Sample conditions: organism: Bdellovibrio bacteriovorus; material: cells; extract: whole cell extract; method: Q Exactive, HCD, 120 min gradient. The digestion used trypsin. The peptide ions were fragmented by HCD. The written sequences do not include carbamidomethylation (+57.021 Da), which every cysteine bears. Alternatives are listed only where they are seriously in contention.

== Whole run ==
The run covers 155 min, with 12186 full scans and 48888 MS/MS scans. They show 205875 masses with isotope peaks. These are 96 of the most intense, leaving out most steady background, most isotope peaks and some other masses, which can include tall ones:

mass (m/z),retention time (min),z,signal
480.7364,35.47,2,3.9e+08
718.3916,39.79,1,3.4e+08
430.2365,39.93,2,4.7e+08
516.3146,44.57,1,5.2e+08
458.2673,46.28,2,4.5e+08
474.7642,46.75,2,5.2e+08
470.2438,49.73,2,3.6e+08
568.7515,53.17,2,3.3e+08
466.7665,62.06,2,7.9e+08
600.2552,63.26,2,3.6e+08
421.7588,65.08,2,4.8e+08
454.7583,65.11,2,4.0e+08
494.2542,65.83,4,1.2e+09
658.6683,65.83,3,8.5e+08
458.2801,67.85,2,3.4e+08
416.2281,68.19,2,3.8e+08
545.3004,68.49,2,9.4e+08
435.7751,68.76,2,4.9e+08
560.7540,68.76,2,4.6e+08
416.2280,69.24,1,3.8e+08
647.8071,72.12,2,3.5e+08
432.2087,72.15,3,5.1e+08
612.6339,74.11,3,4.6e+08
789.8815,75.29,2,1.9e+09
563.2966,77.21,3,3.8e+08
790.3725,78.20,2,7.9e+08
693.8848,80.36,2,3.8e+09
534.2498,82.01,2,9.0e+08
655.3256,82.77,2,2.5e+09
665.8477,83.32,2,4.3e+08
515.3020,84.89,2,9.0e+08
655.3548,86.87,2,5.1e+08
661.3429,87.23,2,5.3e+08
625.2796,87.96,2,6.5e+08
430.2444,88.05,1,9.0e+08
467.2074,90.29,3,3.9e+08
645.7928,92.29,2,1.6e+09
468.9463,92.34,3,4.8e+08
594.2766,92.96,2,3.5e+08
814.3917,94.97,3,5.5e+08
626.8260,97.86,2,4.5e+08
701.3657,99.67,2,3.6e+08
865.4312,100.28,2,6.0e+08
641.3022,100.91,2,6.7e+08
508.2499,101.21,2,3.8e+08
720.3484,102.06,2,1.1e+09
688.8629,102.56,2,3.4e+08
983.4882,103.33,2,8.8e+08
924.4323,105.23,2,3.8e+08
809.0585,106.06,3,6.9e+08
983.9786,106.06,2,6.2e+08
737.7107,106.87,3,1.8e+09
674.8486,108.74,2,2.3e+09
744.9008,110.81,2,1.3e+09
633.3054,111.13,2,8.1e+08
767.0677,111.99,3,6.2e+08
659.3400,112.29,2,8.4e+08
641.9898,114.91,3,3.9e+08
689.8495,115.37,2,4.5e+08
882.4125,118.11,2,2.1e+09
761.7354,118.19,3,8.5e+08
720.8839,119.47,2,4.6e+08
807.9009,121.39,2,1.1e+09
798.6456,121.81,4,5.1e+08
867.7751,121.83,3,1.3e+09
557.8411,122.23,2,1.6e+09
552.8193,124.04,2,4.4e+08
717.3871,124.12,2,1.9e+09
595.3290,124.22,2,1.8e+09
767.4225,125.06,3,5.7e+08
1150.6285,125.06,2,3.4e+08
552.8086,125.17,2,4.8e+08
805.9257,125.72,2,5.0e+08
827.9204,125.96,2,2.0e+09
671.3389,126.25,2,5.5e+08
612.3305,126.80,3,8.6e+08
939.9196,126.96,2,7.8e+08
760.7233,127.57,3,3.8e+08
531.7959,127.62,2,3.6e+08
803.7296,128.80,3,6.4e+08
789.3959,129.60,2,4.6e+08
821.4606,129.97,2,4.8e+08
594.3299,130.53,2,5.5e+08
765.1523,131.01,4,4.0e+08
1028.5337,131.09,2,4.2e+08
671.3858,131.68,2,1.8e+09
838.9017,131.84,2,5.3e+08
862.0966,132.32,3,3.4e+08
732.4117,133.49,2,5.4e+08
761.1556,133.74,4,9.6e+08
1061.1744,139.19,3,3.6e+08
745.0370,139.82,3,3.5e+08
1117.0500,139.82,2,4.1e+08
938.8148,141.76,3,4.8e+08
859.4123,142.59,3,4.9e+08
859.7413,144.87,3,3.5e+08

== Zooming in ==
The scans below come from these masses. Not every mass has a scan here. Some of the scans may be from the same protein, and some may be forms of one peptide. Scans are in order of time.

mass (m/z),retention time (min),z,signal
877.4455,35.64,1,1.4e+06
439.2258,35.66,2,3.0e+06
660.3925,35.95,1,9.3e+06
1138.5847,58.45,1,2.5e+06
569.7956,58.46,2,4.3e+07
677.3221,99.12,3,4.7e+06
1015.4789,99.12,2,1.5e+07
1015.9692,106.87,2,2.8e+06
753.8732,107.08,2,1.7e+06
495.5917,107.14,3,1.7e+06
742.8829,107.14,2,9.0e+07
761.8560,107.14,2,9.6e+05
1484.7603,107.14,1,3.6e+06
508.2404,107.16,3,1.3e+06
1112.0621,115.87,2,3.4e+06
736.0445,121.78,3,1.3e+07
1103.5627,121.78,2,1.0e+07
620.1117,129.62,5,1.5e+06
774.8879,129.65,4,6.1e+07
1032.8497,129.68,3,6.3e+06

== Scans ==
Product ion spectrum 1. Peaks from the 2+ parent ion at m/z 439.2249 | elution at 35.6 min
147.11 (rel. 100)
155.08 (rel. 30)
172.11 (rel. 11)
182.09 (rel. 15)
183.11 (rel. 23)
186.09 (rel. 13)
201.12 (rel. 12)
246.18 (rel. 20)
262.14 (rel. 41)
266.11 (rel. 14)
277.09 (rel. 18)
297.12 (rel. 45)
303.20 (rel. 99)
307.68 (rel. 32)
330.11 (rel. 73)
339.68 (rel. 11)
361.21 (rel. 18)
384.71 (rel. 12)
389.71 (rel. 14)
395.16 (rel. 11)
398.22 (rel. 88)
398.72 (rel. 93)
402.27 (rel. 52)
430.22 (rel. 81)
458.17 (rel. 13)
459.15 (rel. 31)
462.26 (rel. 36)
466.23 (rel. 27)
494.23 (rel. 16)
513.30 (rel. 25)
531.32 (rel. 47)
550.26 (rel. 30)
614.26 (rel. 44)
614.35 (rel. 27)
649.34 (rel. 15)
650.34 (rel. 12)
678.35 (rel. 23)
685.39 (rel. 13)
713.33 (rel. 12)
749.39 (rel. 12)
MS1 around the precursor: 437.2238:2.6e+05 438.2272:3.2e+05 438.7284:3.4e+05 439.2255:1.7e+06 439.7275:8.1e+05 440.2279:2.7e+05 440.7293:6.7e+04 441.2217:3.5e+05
Match: QAM(ox)EVGVK, very strong
Protein: Aconitate hydratase A (leuC, Q6MJJ3)
Marked peaks: 147.11 (y1), 172.11 (a2), 182.09 (b2-H2O), 246.18 (y2), 277.09 (internal M(ox)E), 303.20 (y3), 307.68 (y6-CH4SO 2+), 330.11 (b3-NH3), 339.68 (y6 2+), 402.27 (y4), 430.22 (p-H2O 2+), 458.17 (b4-H2O), 459.15 (b4-NH3), 513.30 (y5-H2O), 531.32 (y5), 614.26 (b6-H2O), 614.35 (y6-CH4SO), 678.35 (y6), 685.39 (y7-CH4SO), 713.33 (b7-H2O), 749.39 (y7)

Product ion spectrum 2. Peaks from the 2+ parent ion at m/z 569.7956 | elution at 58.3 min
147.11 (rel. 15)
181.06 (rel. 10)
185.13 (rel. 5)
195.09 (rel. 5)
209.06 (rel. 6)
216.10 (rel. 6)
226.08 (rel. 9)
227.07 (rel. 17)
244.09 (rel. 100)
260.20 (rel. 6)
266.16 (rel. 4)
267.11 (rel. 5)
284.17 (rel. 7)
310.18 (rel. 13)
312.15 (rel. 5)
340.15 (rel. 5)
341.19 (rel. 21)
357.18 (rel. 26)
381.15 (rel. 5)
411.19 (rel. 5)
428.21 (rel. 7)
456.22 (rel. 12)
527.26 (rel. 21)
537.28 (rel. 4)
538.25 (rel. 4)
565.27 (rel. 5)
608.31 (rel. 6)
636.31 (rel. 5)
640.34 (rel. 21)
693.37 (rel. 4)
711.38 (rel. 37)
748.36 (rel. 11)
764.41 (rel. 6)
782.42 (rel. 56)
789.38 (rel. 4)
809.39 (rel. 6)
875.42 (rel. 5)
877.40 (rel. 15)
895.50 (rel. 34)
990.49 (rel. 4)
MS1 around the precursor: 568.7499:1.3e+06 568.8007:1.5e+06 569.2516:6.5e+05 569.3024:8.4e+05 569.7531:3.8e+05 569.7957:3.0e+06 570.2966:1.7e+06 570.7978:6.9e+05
Match: DQLAAIADGHK, very strong
Protein: Aconitate hydratase A (leuC, Q6MJJ3)
Marked peaks: 147.11 (y1), 185.13 (internal LA), 195.09 (internal GH), 216.10 (a2), 226.08 (b2-H2O), 227.07 (b2-NH3), 244.09 (b2), 266.16 (y2-H2O), 284.17 (y2), 340.15 (b3-NH3), 341.19 (y3), 357.18 (b3), 381.15 (internal ADGH), 411.19 (b4-NH3), 428.21 (b4), 456.22 (y4), 527.26 (y5), 640.34 (y6), 693.37 (y7-H2O), 711.38 (y7), 764.41 (y8-H2O), 782.42 (y8), 895.50 (y9)

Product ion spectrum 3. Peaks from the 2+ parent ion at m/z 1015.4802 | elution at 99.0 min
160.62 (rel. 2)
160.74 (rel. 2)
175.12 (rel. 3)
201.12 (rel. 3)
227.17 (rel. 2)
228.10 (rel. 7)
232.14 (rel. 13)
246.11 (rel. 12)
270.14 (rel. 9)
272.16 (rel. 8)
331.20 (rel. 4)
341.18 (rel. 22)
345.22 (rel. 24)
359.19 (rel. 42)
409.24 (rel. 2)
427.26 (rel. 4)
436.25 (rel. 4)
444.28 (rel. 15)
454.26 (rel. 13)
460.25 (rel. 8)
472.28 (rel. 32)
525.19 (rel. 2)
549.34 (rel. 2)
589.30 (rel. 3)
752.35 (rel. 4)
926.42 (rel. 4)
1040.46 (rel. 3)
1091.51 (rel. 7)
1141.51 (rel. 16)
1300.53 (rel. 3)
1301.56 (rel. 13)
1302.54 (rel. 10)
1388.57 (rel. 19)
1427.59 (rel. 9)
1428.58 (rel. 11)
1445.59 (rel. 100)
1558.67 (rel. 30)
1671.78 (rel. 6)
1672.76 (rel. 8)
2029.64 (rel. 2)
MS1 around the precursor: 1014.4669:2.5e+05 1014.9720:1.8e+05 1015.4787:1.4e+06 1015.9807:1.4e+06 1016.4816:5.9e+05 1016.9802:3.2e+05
Match: ISSALIGSCTNSSYEDIGR, very strong
Protein: Aconitate hydratase A (leuC, Q6MJJ3)
Marked peaks: 175.12 (y1), 201.12 (b2), 227.17 (internal LI), 228.10 (internal SSA-H2O), 232.14 (y2), 246.11 (internal SSA), 270.14 (b3-H2O), 272.16 (internal SAL), 331.20 (a4), 341.18 (b4-H2O), 345.22 (y3), 359.19 (b4), 444.28 (a5), 454.26 (b5-H2O), 460.25 (y4), 472.28 (b5), 589.30 (y5), 752.35 (y6), 926.42 (y8), 1040.46 (y9), 1141.51 (y10), 1301.56 (y11), 1388.57 (y12), 1427.59 (y13-H2O), 1428.58 (y13-NH3), 1445.59 (y13), 1558.67 (y14), 1671.78 (y15)

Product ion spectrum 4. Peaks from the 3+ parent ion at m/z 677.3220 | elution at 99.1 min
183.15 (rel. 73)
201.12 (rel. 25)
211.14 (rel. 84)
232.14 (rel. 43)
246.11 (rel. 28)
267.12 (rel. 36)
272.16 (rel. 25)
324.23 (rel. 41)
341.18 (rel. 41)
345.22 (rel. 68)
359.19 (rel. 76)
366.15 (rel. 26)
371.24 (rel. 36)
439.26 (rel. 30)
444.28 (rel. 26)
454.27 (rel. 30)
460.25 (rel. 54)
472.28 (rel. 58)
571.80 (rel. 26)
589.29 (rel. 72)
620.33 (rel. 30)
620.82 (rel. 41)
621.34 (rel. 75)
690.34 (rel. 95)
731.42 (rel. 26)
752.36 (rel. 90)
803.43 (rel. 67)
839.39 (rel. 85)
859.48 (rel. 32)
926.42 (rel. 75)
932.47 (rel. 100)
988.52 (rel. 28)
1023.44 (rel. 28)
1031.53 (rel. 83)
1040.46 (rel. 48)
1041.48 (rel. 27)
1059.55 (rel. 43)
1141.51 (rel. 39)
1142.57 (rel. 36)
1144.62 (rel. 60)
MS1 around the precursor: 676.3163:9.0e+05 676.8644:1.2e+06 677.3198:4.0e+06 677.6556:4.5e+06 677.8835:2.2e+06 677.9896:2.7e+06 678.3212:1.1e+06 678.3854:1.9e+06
The same neutral mass as scan 3, in a different charge state and at about the same time. Recurring here: scan 3's y2, y3, y4, y5, y6, y8, y9 and y10.
Match: ISSALIGSCTNSSYEDIGR, very strong
Protein: Aconitate hydratase A (leuC, Q6MJJ3)
Marked peaks: 201.12 (b2), 232.14 (y2), 246.11 (internal SSA), 272.16 (internal SAL), 341.18 (b4-H2O), 345.22 (y3), 359.19 (b4), 444.28 (a5), 454.27 (b5-H2O), 460.25 (y4), 472.28 (b5), 589.29 (y5), 752.36 (y6), 839.39 (y7), 926.42 (y8), 1023.44 (y9-NH3), 1040.46 (y9), 1141.51 (y10)
Another precursor seems to contribute: LPLVELGAENTAK (2+, m/z 677.88): 211.14 (b2), 324.23 (b3), 690.34 (y7), 803.43 (y8), 932.47 (y9), 1031.53 (y10), 1144.62 (y11)

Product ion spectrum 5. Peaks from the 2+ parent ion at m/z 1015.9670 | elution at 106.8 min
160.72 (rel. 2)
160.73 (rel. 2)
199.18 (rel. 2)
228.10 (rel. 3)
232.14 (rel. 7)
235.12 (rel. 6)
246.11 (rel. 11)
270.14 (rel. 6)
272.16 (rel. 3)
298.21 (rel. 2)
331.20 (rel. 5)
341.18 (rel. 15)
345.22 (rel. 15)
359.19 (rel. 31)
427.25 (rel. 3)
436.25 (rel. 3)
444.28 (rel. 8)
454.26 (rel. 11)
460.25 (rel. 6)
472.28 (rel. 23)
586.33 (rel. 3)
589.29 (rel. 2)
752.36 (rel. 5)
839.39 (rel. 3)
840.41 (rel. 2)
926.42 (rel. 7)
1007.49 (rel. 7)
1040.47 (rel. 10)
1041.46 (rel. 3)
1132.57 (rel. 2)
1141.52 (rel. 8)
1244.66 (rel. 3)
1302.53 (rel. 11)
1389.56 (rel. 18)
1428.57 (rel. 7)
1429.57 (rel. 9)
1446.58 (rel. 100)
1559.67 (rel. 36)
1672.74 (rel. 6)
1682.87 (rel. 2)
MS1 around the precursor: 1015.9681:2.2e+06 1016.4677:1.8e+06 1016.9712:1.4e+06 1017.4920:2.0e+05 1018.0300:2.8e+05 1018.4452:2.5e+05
Relative to scan 3, the neutral mass is about 0.97 Da heavier. Recurring here: scan 3's b4, b5, y2, y3, y4, y5, y6 and y8. Moved by the same mass: scan 3's y11 to 1302.53, y12 to 1389.56, y13 to 1446.58, y14 to 1559.67, y15 to 1672.74.
Match: ISSALIGSCTN(deam)SSYEDIGR, strong
Protein: Aconitate hydratase A (leuC, Q6MJJ3)
Marked peaks: 228.10 (internal SSA-H2O), 232.14 (y2), 246.11 (internal SSA), 270.14 (b3-H2O), 272.16 (internal SAL), 298.21 (internal ALI), 331.20 (a4), 341.18 (b4-H2O), 345.22 (y3), 359.19 (b4), 444.28 (a5), 454.26 (b5-H2O), 460.25 (y4), 472.28 (b5), 589.29 (y5), 752.36 (y6), 839.39 (y7), 926.42 (y8), 1041.46 (y9), 1302.53 (y11), 1389.56 (y12), 1428.57 (y13-H2O), 1429.57 (y13-H2O isotope), 1446.58 (y13), 1559.67 (y14), 1672.74 (y15)

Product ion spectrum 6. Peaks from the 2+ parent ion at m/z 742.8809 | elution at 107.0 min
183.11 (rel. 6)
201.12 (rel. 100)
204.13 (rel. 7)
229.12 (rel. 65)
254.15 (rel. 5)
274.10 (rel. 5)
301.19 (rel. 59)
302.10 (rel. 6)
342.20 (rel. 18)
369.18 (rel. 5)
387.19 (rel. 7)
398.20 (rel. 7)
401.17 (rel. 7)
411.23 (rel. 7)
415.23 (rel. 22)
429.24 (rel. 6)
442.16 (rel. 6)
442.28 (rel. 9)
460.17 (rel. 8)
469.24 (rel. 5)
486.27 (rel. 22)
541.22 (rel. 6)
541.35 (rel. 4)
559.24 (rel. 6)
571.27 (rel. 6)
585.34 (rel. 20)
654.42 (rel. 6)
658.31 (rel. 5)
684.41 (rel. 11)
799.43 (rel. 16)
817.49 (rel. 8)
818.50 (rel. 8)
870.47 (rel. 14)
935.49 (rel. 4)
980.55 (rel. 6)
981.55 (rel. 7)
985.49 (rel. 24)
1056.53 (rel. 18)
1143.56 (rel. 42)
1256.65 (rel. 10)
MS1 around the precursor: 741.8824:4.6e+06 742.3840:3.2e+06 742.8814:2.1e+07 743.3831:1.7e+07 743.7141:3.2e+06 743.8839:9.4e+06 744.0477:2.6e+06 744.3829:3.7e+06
Match: DILSADADVVANPGK, very strong
Protein: Aconitate hydratase A (leuC, Q6MJJ3)
Marked peaks: 201.12 (a2), 204.13 (y2), 229.12 (b2), 274.10 (internal SAD), 301.19 (y3), 302.10 (internal DAD), 342.20 (b3), 387.19 (internal LSAD), 398.20 (y4-NH3), 401.17 (internal DADV), 411.23 (b4-H2O), 415.23 (y4), 429.24 (b4), 469.24 (y5-NH3), 486.27 (y5), 585.34 (y6), 684.41 (y7), 799.43 (y8), 870.47 (y9), 985.49 (y10), 1056.53 (y11), 1143.56 (y12), 1256.65 (y13)

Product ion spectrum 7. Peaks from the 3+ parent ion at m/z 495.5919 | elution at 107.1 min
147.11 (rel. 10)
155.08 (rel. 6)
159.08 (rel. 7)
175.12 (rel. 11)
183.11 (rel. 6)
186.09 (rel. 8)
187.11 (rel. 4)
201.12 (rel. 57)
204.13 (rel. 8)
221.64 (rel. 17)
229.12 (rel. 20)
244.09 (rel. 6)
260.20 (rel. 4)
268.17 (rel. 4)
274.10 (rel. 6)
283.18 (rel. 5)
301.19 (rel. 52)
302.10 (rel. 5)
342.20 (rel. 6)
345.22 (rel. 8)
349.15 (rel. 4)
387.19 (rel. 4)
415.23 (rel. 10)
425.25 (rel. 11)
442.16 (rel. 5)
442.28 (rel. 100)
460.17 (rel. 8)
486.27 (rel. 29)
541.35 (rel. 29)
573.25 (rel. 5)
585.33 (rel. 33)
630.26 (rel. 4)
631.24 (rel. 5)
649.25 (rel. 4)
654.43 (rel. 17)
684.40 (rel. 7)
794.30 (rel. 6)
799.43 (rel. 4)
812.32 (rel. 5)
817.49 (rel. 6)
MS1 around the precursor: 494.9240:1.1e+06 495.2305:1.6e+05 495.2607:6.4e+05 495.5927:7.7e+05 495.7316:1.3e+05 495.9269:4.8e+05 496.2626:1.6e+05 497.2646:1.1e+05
Same neutral mass as scan 6, in a different charge state and at about the same time. Recurring here: scan 6's b3, y2, y3, y4, y5, y6, y7 and y8.
Match: DILSADADVVANPGK, very strong
Protein: Aconitate hydratase A (leuC, Q6MJJ3)
Marked peaks: 147.11 (y1), 155.08 (internal PG), 159.08 (internal SA), 186.09 (internal AN), 187.11 (y2-NH3), 201.12 (a2), 204.13 (y2), 229.12 (b2), 274.10 (internal SAD), 283.18 (y3-H2O), 301.19 (y3), 302.10 (internal DAD), 342.20 (b3), 387.19 (internal LSAD), 415.23 (y4), 486.27 (y5), 585.33 (y6), 684.40 (y7), 799.43 (y8)

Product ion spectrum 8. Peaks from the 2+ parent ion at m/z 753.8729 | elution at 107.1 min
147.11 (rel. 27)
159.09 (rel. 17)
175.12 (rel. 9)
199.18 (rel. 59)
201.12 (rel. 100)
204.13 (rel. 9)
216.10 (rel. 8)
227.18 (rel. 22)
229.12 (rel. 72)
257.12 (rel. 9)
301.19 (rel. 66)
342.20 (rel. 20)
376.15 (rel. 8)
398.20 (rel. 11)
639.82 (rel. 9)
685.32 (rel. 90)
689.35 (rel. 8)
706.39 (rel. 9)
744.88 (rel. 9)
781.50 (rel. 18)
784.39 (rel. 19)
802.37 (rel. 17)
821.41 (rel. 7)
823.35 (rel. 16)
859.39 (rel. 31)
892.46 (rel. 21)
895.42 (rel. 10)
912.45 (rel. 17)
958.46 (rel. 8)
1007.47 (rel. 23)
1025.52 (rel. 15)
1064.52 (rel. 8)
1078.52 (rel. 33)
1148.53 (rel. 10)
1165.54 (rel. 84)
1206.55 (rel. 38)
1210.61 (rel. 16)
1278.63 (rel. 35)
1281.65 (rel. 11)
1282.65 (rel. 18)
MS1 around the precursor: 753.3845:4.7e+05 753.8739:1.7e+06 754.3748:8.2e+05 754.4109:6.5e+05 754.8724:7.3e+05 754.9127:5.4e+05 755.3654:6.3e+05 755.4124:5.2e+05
Relative to scan 7, this peptide measures about 21.98 Da heavier. Shared peaks include scan 7's b2, b3, y1, y2 and y3. Shifted by that mass: scan 7's y8 to 821.41.
Match: DILSADADVVANPGK plus a sodium ion in place of a proton (+21.982 Da), site not determined, strong
Protein: Aconitate hydratase A (leuC, Q6MJJ3)
Marked peaks: 147.11 (y1), 199.18 (internal IL-CO), 201.12 (a2), 204.13 (y2), 227.18 (internal IL), 229.12 (b2), 301.19 (y3), 342.20 (b3), 398.20 (y4-NH3), 639.82 (y13 2+), 744.88 (p-H2O 2+), 821.41 (y8), 823.35 (b8), 892.46 (y9), 1007.47 (y10), 1078.52 (y11), 1148.53 (y12-NH3), 1165.54 (y12), 1206.55 (b12), 1278.63 (y13)

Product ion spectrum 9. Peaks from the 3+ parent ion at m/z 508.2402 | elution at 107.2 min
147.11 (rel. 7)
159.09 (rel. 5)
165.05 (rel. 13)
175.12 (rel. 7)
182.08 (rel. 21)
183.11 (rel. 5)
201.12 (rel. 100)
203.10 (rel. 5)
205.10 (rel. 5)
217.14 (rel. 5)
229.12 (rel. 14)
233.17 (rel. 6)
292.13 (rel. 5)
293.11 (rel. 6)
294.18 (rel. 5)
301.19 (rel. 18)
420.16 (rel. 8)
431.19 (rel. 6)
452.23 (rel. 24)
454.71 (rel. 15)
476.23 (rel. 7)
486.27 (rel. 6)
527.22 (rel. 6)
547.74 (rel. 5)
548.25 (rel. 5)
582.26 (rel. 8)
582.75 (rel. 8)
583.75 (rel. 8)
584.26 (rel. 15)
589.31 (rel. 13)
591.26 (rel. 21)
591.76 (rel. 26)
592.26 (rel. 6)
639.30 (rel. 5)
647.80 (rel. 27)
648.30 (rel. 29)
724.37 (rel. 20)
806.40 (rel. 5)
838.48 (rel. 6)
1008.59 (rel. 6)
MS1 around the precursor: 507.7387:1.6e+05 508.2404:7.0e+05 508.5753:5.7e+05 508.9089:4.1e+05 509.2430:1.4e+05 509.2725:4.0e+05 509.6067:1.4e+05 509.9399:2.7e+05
Relative to scan 7, this peptide measures about 37.94 Da heavier. Shared peaks include that scan's b2, y1, y3 and y5.
Match: DILSADADVVANPGK, carrying a calcium ion in place of two protons (+37.947 Da) at an undetermined site, strong
Protein: Aconitate hydratase A (leuC, Q6MJJ3)
Marked peaks: 147.11 (y1), 201.12 (a2), 229.12 (b2), 301.19 (y3), 454.71 (y9 2+), 486.27 (y5), 547.74 (y11 2+), 548.25 (y11 2+ isotope), 582.26 (y12-H2O 2+), 582.75 (y12-NH3 2+), 591.26 (y12 2+), 591.76 (y12 2+ isotope), 647.80 (y13 2+)

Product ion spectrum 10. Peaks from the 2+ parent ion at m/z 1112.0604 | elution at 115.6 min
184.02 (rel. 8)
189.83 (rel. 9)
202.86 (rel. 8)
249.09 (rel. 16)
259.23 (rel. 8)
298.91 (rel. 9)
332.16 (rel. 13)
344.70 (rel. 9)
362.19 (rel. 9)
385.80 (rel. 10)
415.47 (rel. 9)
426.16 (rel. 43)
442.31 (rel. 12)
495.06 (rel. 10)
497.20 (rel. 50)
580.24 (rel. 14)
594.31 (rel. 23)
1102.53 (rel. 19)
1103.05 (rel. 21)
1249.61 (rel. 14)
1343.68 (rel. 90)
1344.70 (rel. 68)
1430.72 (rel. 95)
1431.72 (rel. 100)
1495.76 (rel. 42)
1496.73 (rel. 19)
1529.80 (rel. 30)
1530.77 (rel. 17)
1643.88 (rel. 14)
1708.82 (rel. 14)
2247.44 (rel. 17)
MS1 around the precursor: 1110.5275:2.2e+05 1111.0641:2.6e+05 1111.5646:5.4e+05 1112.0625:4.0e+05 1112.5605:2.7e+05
Match: M(ox)TSPFLVSPGSTQIQNTIER isolated at M+1, strong
Protein: Aconitate hydratase A (leuC, Q6MJJ3)
Marked peaks: 249.09 (b2), 332.16 (internal SPF), 580.24 (b5), 1102.53 (p-H2O 2+), 1103.05 (p-NH3 2+), 1343.68 (y12), 1430.72 (y13), 1431.72 (y13 isotope), 1529.80 (y14)

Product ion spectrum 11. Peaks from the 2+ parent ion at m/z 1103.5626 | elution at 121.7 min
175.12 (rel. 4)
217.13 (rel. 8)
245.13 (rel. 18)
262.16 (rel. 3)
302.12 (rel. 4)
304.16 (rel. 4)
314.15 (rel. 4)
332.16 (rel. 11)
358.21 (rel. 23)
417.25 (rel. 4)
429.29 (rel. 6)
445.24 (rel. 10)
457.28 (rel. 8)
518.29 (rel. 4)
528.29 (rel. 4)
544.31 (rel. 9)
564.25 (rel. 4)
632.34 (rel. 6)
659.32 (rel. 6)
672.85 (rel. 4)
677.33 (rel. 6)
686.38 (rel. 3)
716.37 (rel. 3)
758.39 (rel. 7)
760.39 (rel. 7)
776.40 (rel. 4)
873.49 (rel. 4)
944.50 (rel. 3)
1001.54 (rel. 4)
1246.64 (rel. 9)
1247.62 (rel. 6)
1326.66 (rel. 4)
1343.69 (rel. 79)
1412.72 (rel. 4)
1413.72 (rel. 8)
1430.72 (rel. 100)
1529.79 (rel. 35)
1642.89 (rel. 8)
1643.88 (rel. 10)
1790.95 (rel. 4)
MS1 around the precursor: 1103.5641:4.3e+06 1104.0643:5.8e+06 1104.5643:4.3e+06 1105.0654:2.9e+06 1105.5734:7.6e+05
Match: MTSPFLVSPGSTQIQNTIER, very strong
Protein: Aconitate hydratase A (leuC, Q6MJJ3)
Marked peaks: 175.12 (y1), 217.13 (internal PF-CO), 245.13 (internal PF), 302.12 (b3-H2O), 304.16 (y2), 314.15 (internal SPF-H2O), 332.16 (internal SPF), 358.21 (internal PFL), 417.25 (y3), 445.24 (internal SPFL), 457.28 (internal PFLV), 518.29 (y4), 544.31 (internal PFLVS), 564.25 (b5), 632.34 (y5), 659.32 (b6-H2O), 677.33 (b6), 758.39 (b7-H2O), 760.39 (y6), 776.40 (b7), 1001.54 (y8), 1246.64 (y11), 1326.66 (y12-NH3), 1343.69 (y12), 1412.72 (y13-H2O), 1430.72 (y13), 1529.79 (y14), 1642.89 (y15), 1643.88 (y15 isotope)

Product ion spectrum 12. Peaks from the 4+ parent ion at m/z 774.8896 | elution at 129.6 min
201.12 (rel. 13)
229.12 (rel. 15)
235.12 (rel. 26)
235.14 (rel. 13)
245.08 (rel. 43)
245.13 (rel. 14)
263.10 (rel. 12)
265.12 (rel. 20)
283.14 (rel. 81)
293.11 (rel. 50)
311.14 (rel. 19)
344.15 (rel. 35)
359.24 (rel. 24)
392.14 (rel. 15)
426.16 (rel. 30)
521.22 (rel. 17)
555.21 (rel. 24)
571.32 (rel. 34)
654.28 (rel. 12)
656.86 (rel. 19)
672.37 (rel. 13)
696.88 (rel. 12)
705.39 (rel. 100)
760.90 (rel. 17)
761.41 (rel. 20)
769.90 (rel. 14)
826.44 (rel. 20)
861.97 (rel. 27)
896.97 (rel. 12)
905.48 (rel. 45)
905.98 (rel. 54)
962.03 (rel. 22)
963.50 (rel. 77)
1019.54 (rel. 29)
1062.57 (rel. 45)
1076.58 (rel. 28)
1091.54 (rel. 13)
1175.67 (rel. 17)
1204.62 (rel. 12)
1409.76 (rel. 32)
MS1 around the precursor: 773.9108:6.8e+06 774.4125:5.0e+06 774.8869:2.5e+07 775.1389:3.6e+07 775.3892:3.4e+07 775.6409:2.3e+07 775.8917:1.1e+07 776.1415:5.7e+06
Match: YFDEVYEIDLSALEPHLVGPHTPDLAR, very strong
Protein: Aconitate hydratase A (leuC, Q6MJJ3)
Marked peaks: 201.12 (internal LS), 229.12 (internal EV), 235.12 (internal PH), 245.08 (internal DE), 263.10 (internal FD), 265.12 (internal YE-CO), 283.14 (a2), 293.11 (internal YE), 311.14 (b2), 344.15 (internal DEV), 359.24 (y3), 426.16 (b3), 521.22 (internal EVYE), 555.21 (b4), 571.32 (y5), 654.28 (b5), 656.86 (y12 2+), 672.37 (y6), 705.39 (y13 2+), 760.90 (y14-H2O 2+), 761.41 (y14-H2O 2+ isotope), 769.90 (y14 2+), 826.44 (y15 2+), 861.97 (y16 2+), 896.97 (y17-NH3 2+), 905.48 (y17 2+), 905.98 (y17 2+ isotope), 962.03 (y18 2+), 963.50 (y9), 1019.54 (y19 2+), 1062.57 (y10), 1409.76 (y13)

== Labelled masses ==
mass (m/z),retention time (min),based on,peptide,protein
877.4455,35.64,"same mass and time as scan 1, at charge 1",QAM(ox)EVGVK,leuC
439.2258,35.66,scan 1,QAM(ox)EVGVK,leuC
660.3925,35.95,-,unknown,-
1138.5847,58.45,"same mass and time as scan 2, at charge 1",DQLAAIADGHK,leuC
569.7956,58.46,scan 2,DQLAAIADGHK,leuC
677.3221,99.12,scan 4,ISSALIGSCTNSSYEDIGR,leuC
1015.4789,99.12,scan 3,ISSALIGSCTNSSYEDIGR,leuC
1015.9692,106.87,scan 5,ISSALIGSCTN(deam)SSYEDIGR,leuC
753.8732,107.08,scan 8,DILSADADVVANPGK with a sodium ion in place of a proton (+21.982 Da) (unlocalised),leuC
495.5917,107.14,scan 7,DILSADADVVANPGK,leuC
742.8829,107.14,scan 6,DILSADADVVANPGK,leuC
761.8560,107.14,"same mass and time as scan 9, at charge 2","DILSADADVVANPGK and a calcium ion in place of two protons (+37.947 Da), position not fixed by the fragments",leuC
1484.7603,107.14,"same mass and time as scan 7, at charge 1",DILSADADVVANPGK,leuC
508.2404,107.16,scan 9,"DILSADADVVANPGK plus a calcium ion in place of two protons (+37.947 Da), site not determined",leuC
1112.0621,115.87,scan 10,M(ox)TSPFLVSPGSTQIQNTIER isolated at M+1,leuC
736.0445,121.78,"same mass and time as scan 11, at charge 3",MTSPFLVSPGSTQIQNTIER,leuC
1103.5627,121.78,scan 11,MTSPFLVSPGSTQIQNTIER,leuC
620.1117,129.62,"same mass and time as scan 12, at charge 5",YFDEVYEIDLSALEPHLVGPHTPDLAR,leuC
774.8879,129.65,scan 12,YFDEVYEIDLSALEPHLVGPHTPDLAR,leuC
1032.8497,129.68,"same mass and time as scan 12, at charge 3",YFDEVYEIDLSALEPHLVGPHTPDLAR,leuC

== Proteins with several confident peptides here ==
- Scans 1, 2, 3, 4, 5, 6, 7, 8, 9, 10, 11 and 12: 6 peptides of Aconitate hydratase A (leuC, Q6MJJ3). These scans cover residues 284-336, 354-372 and 379-406 of its 752 residues.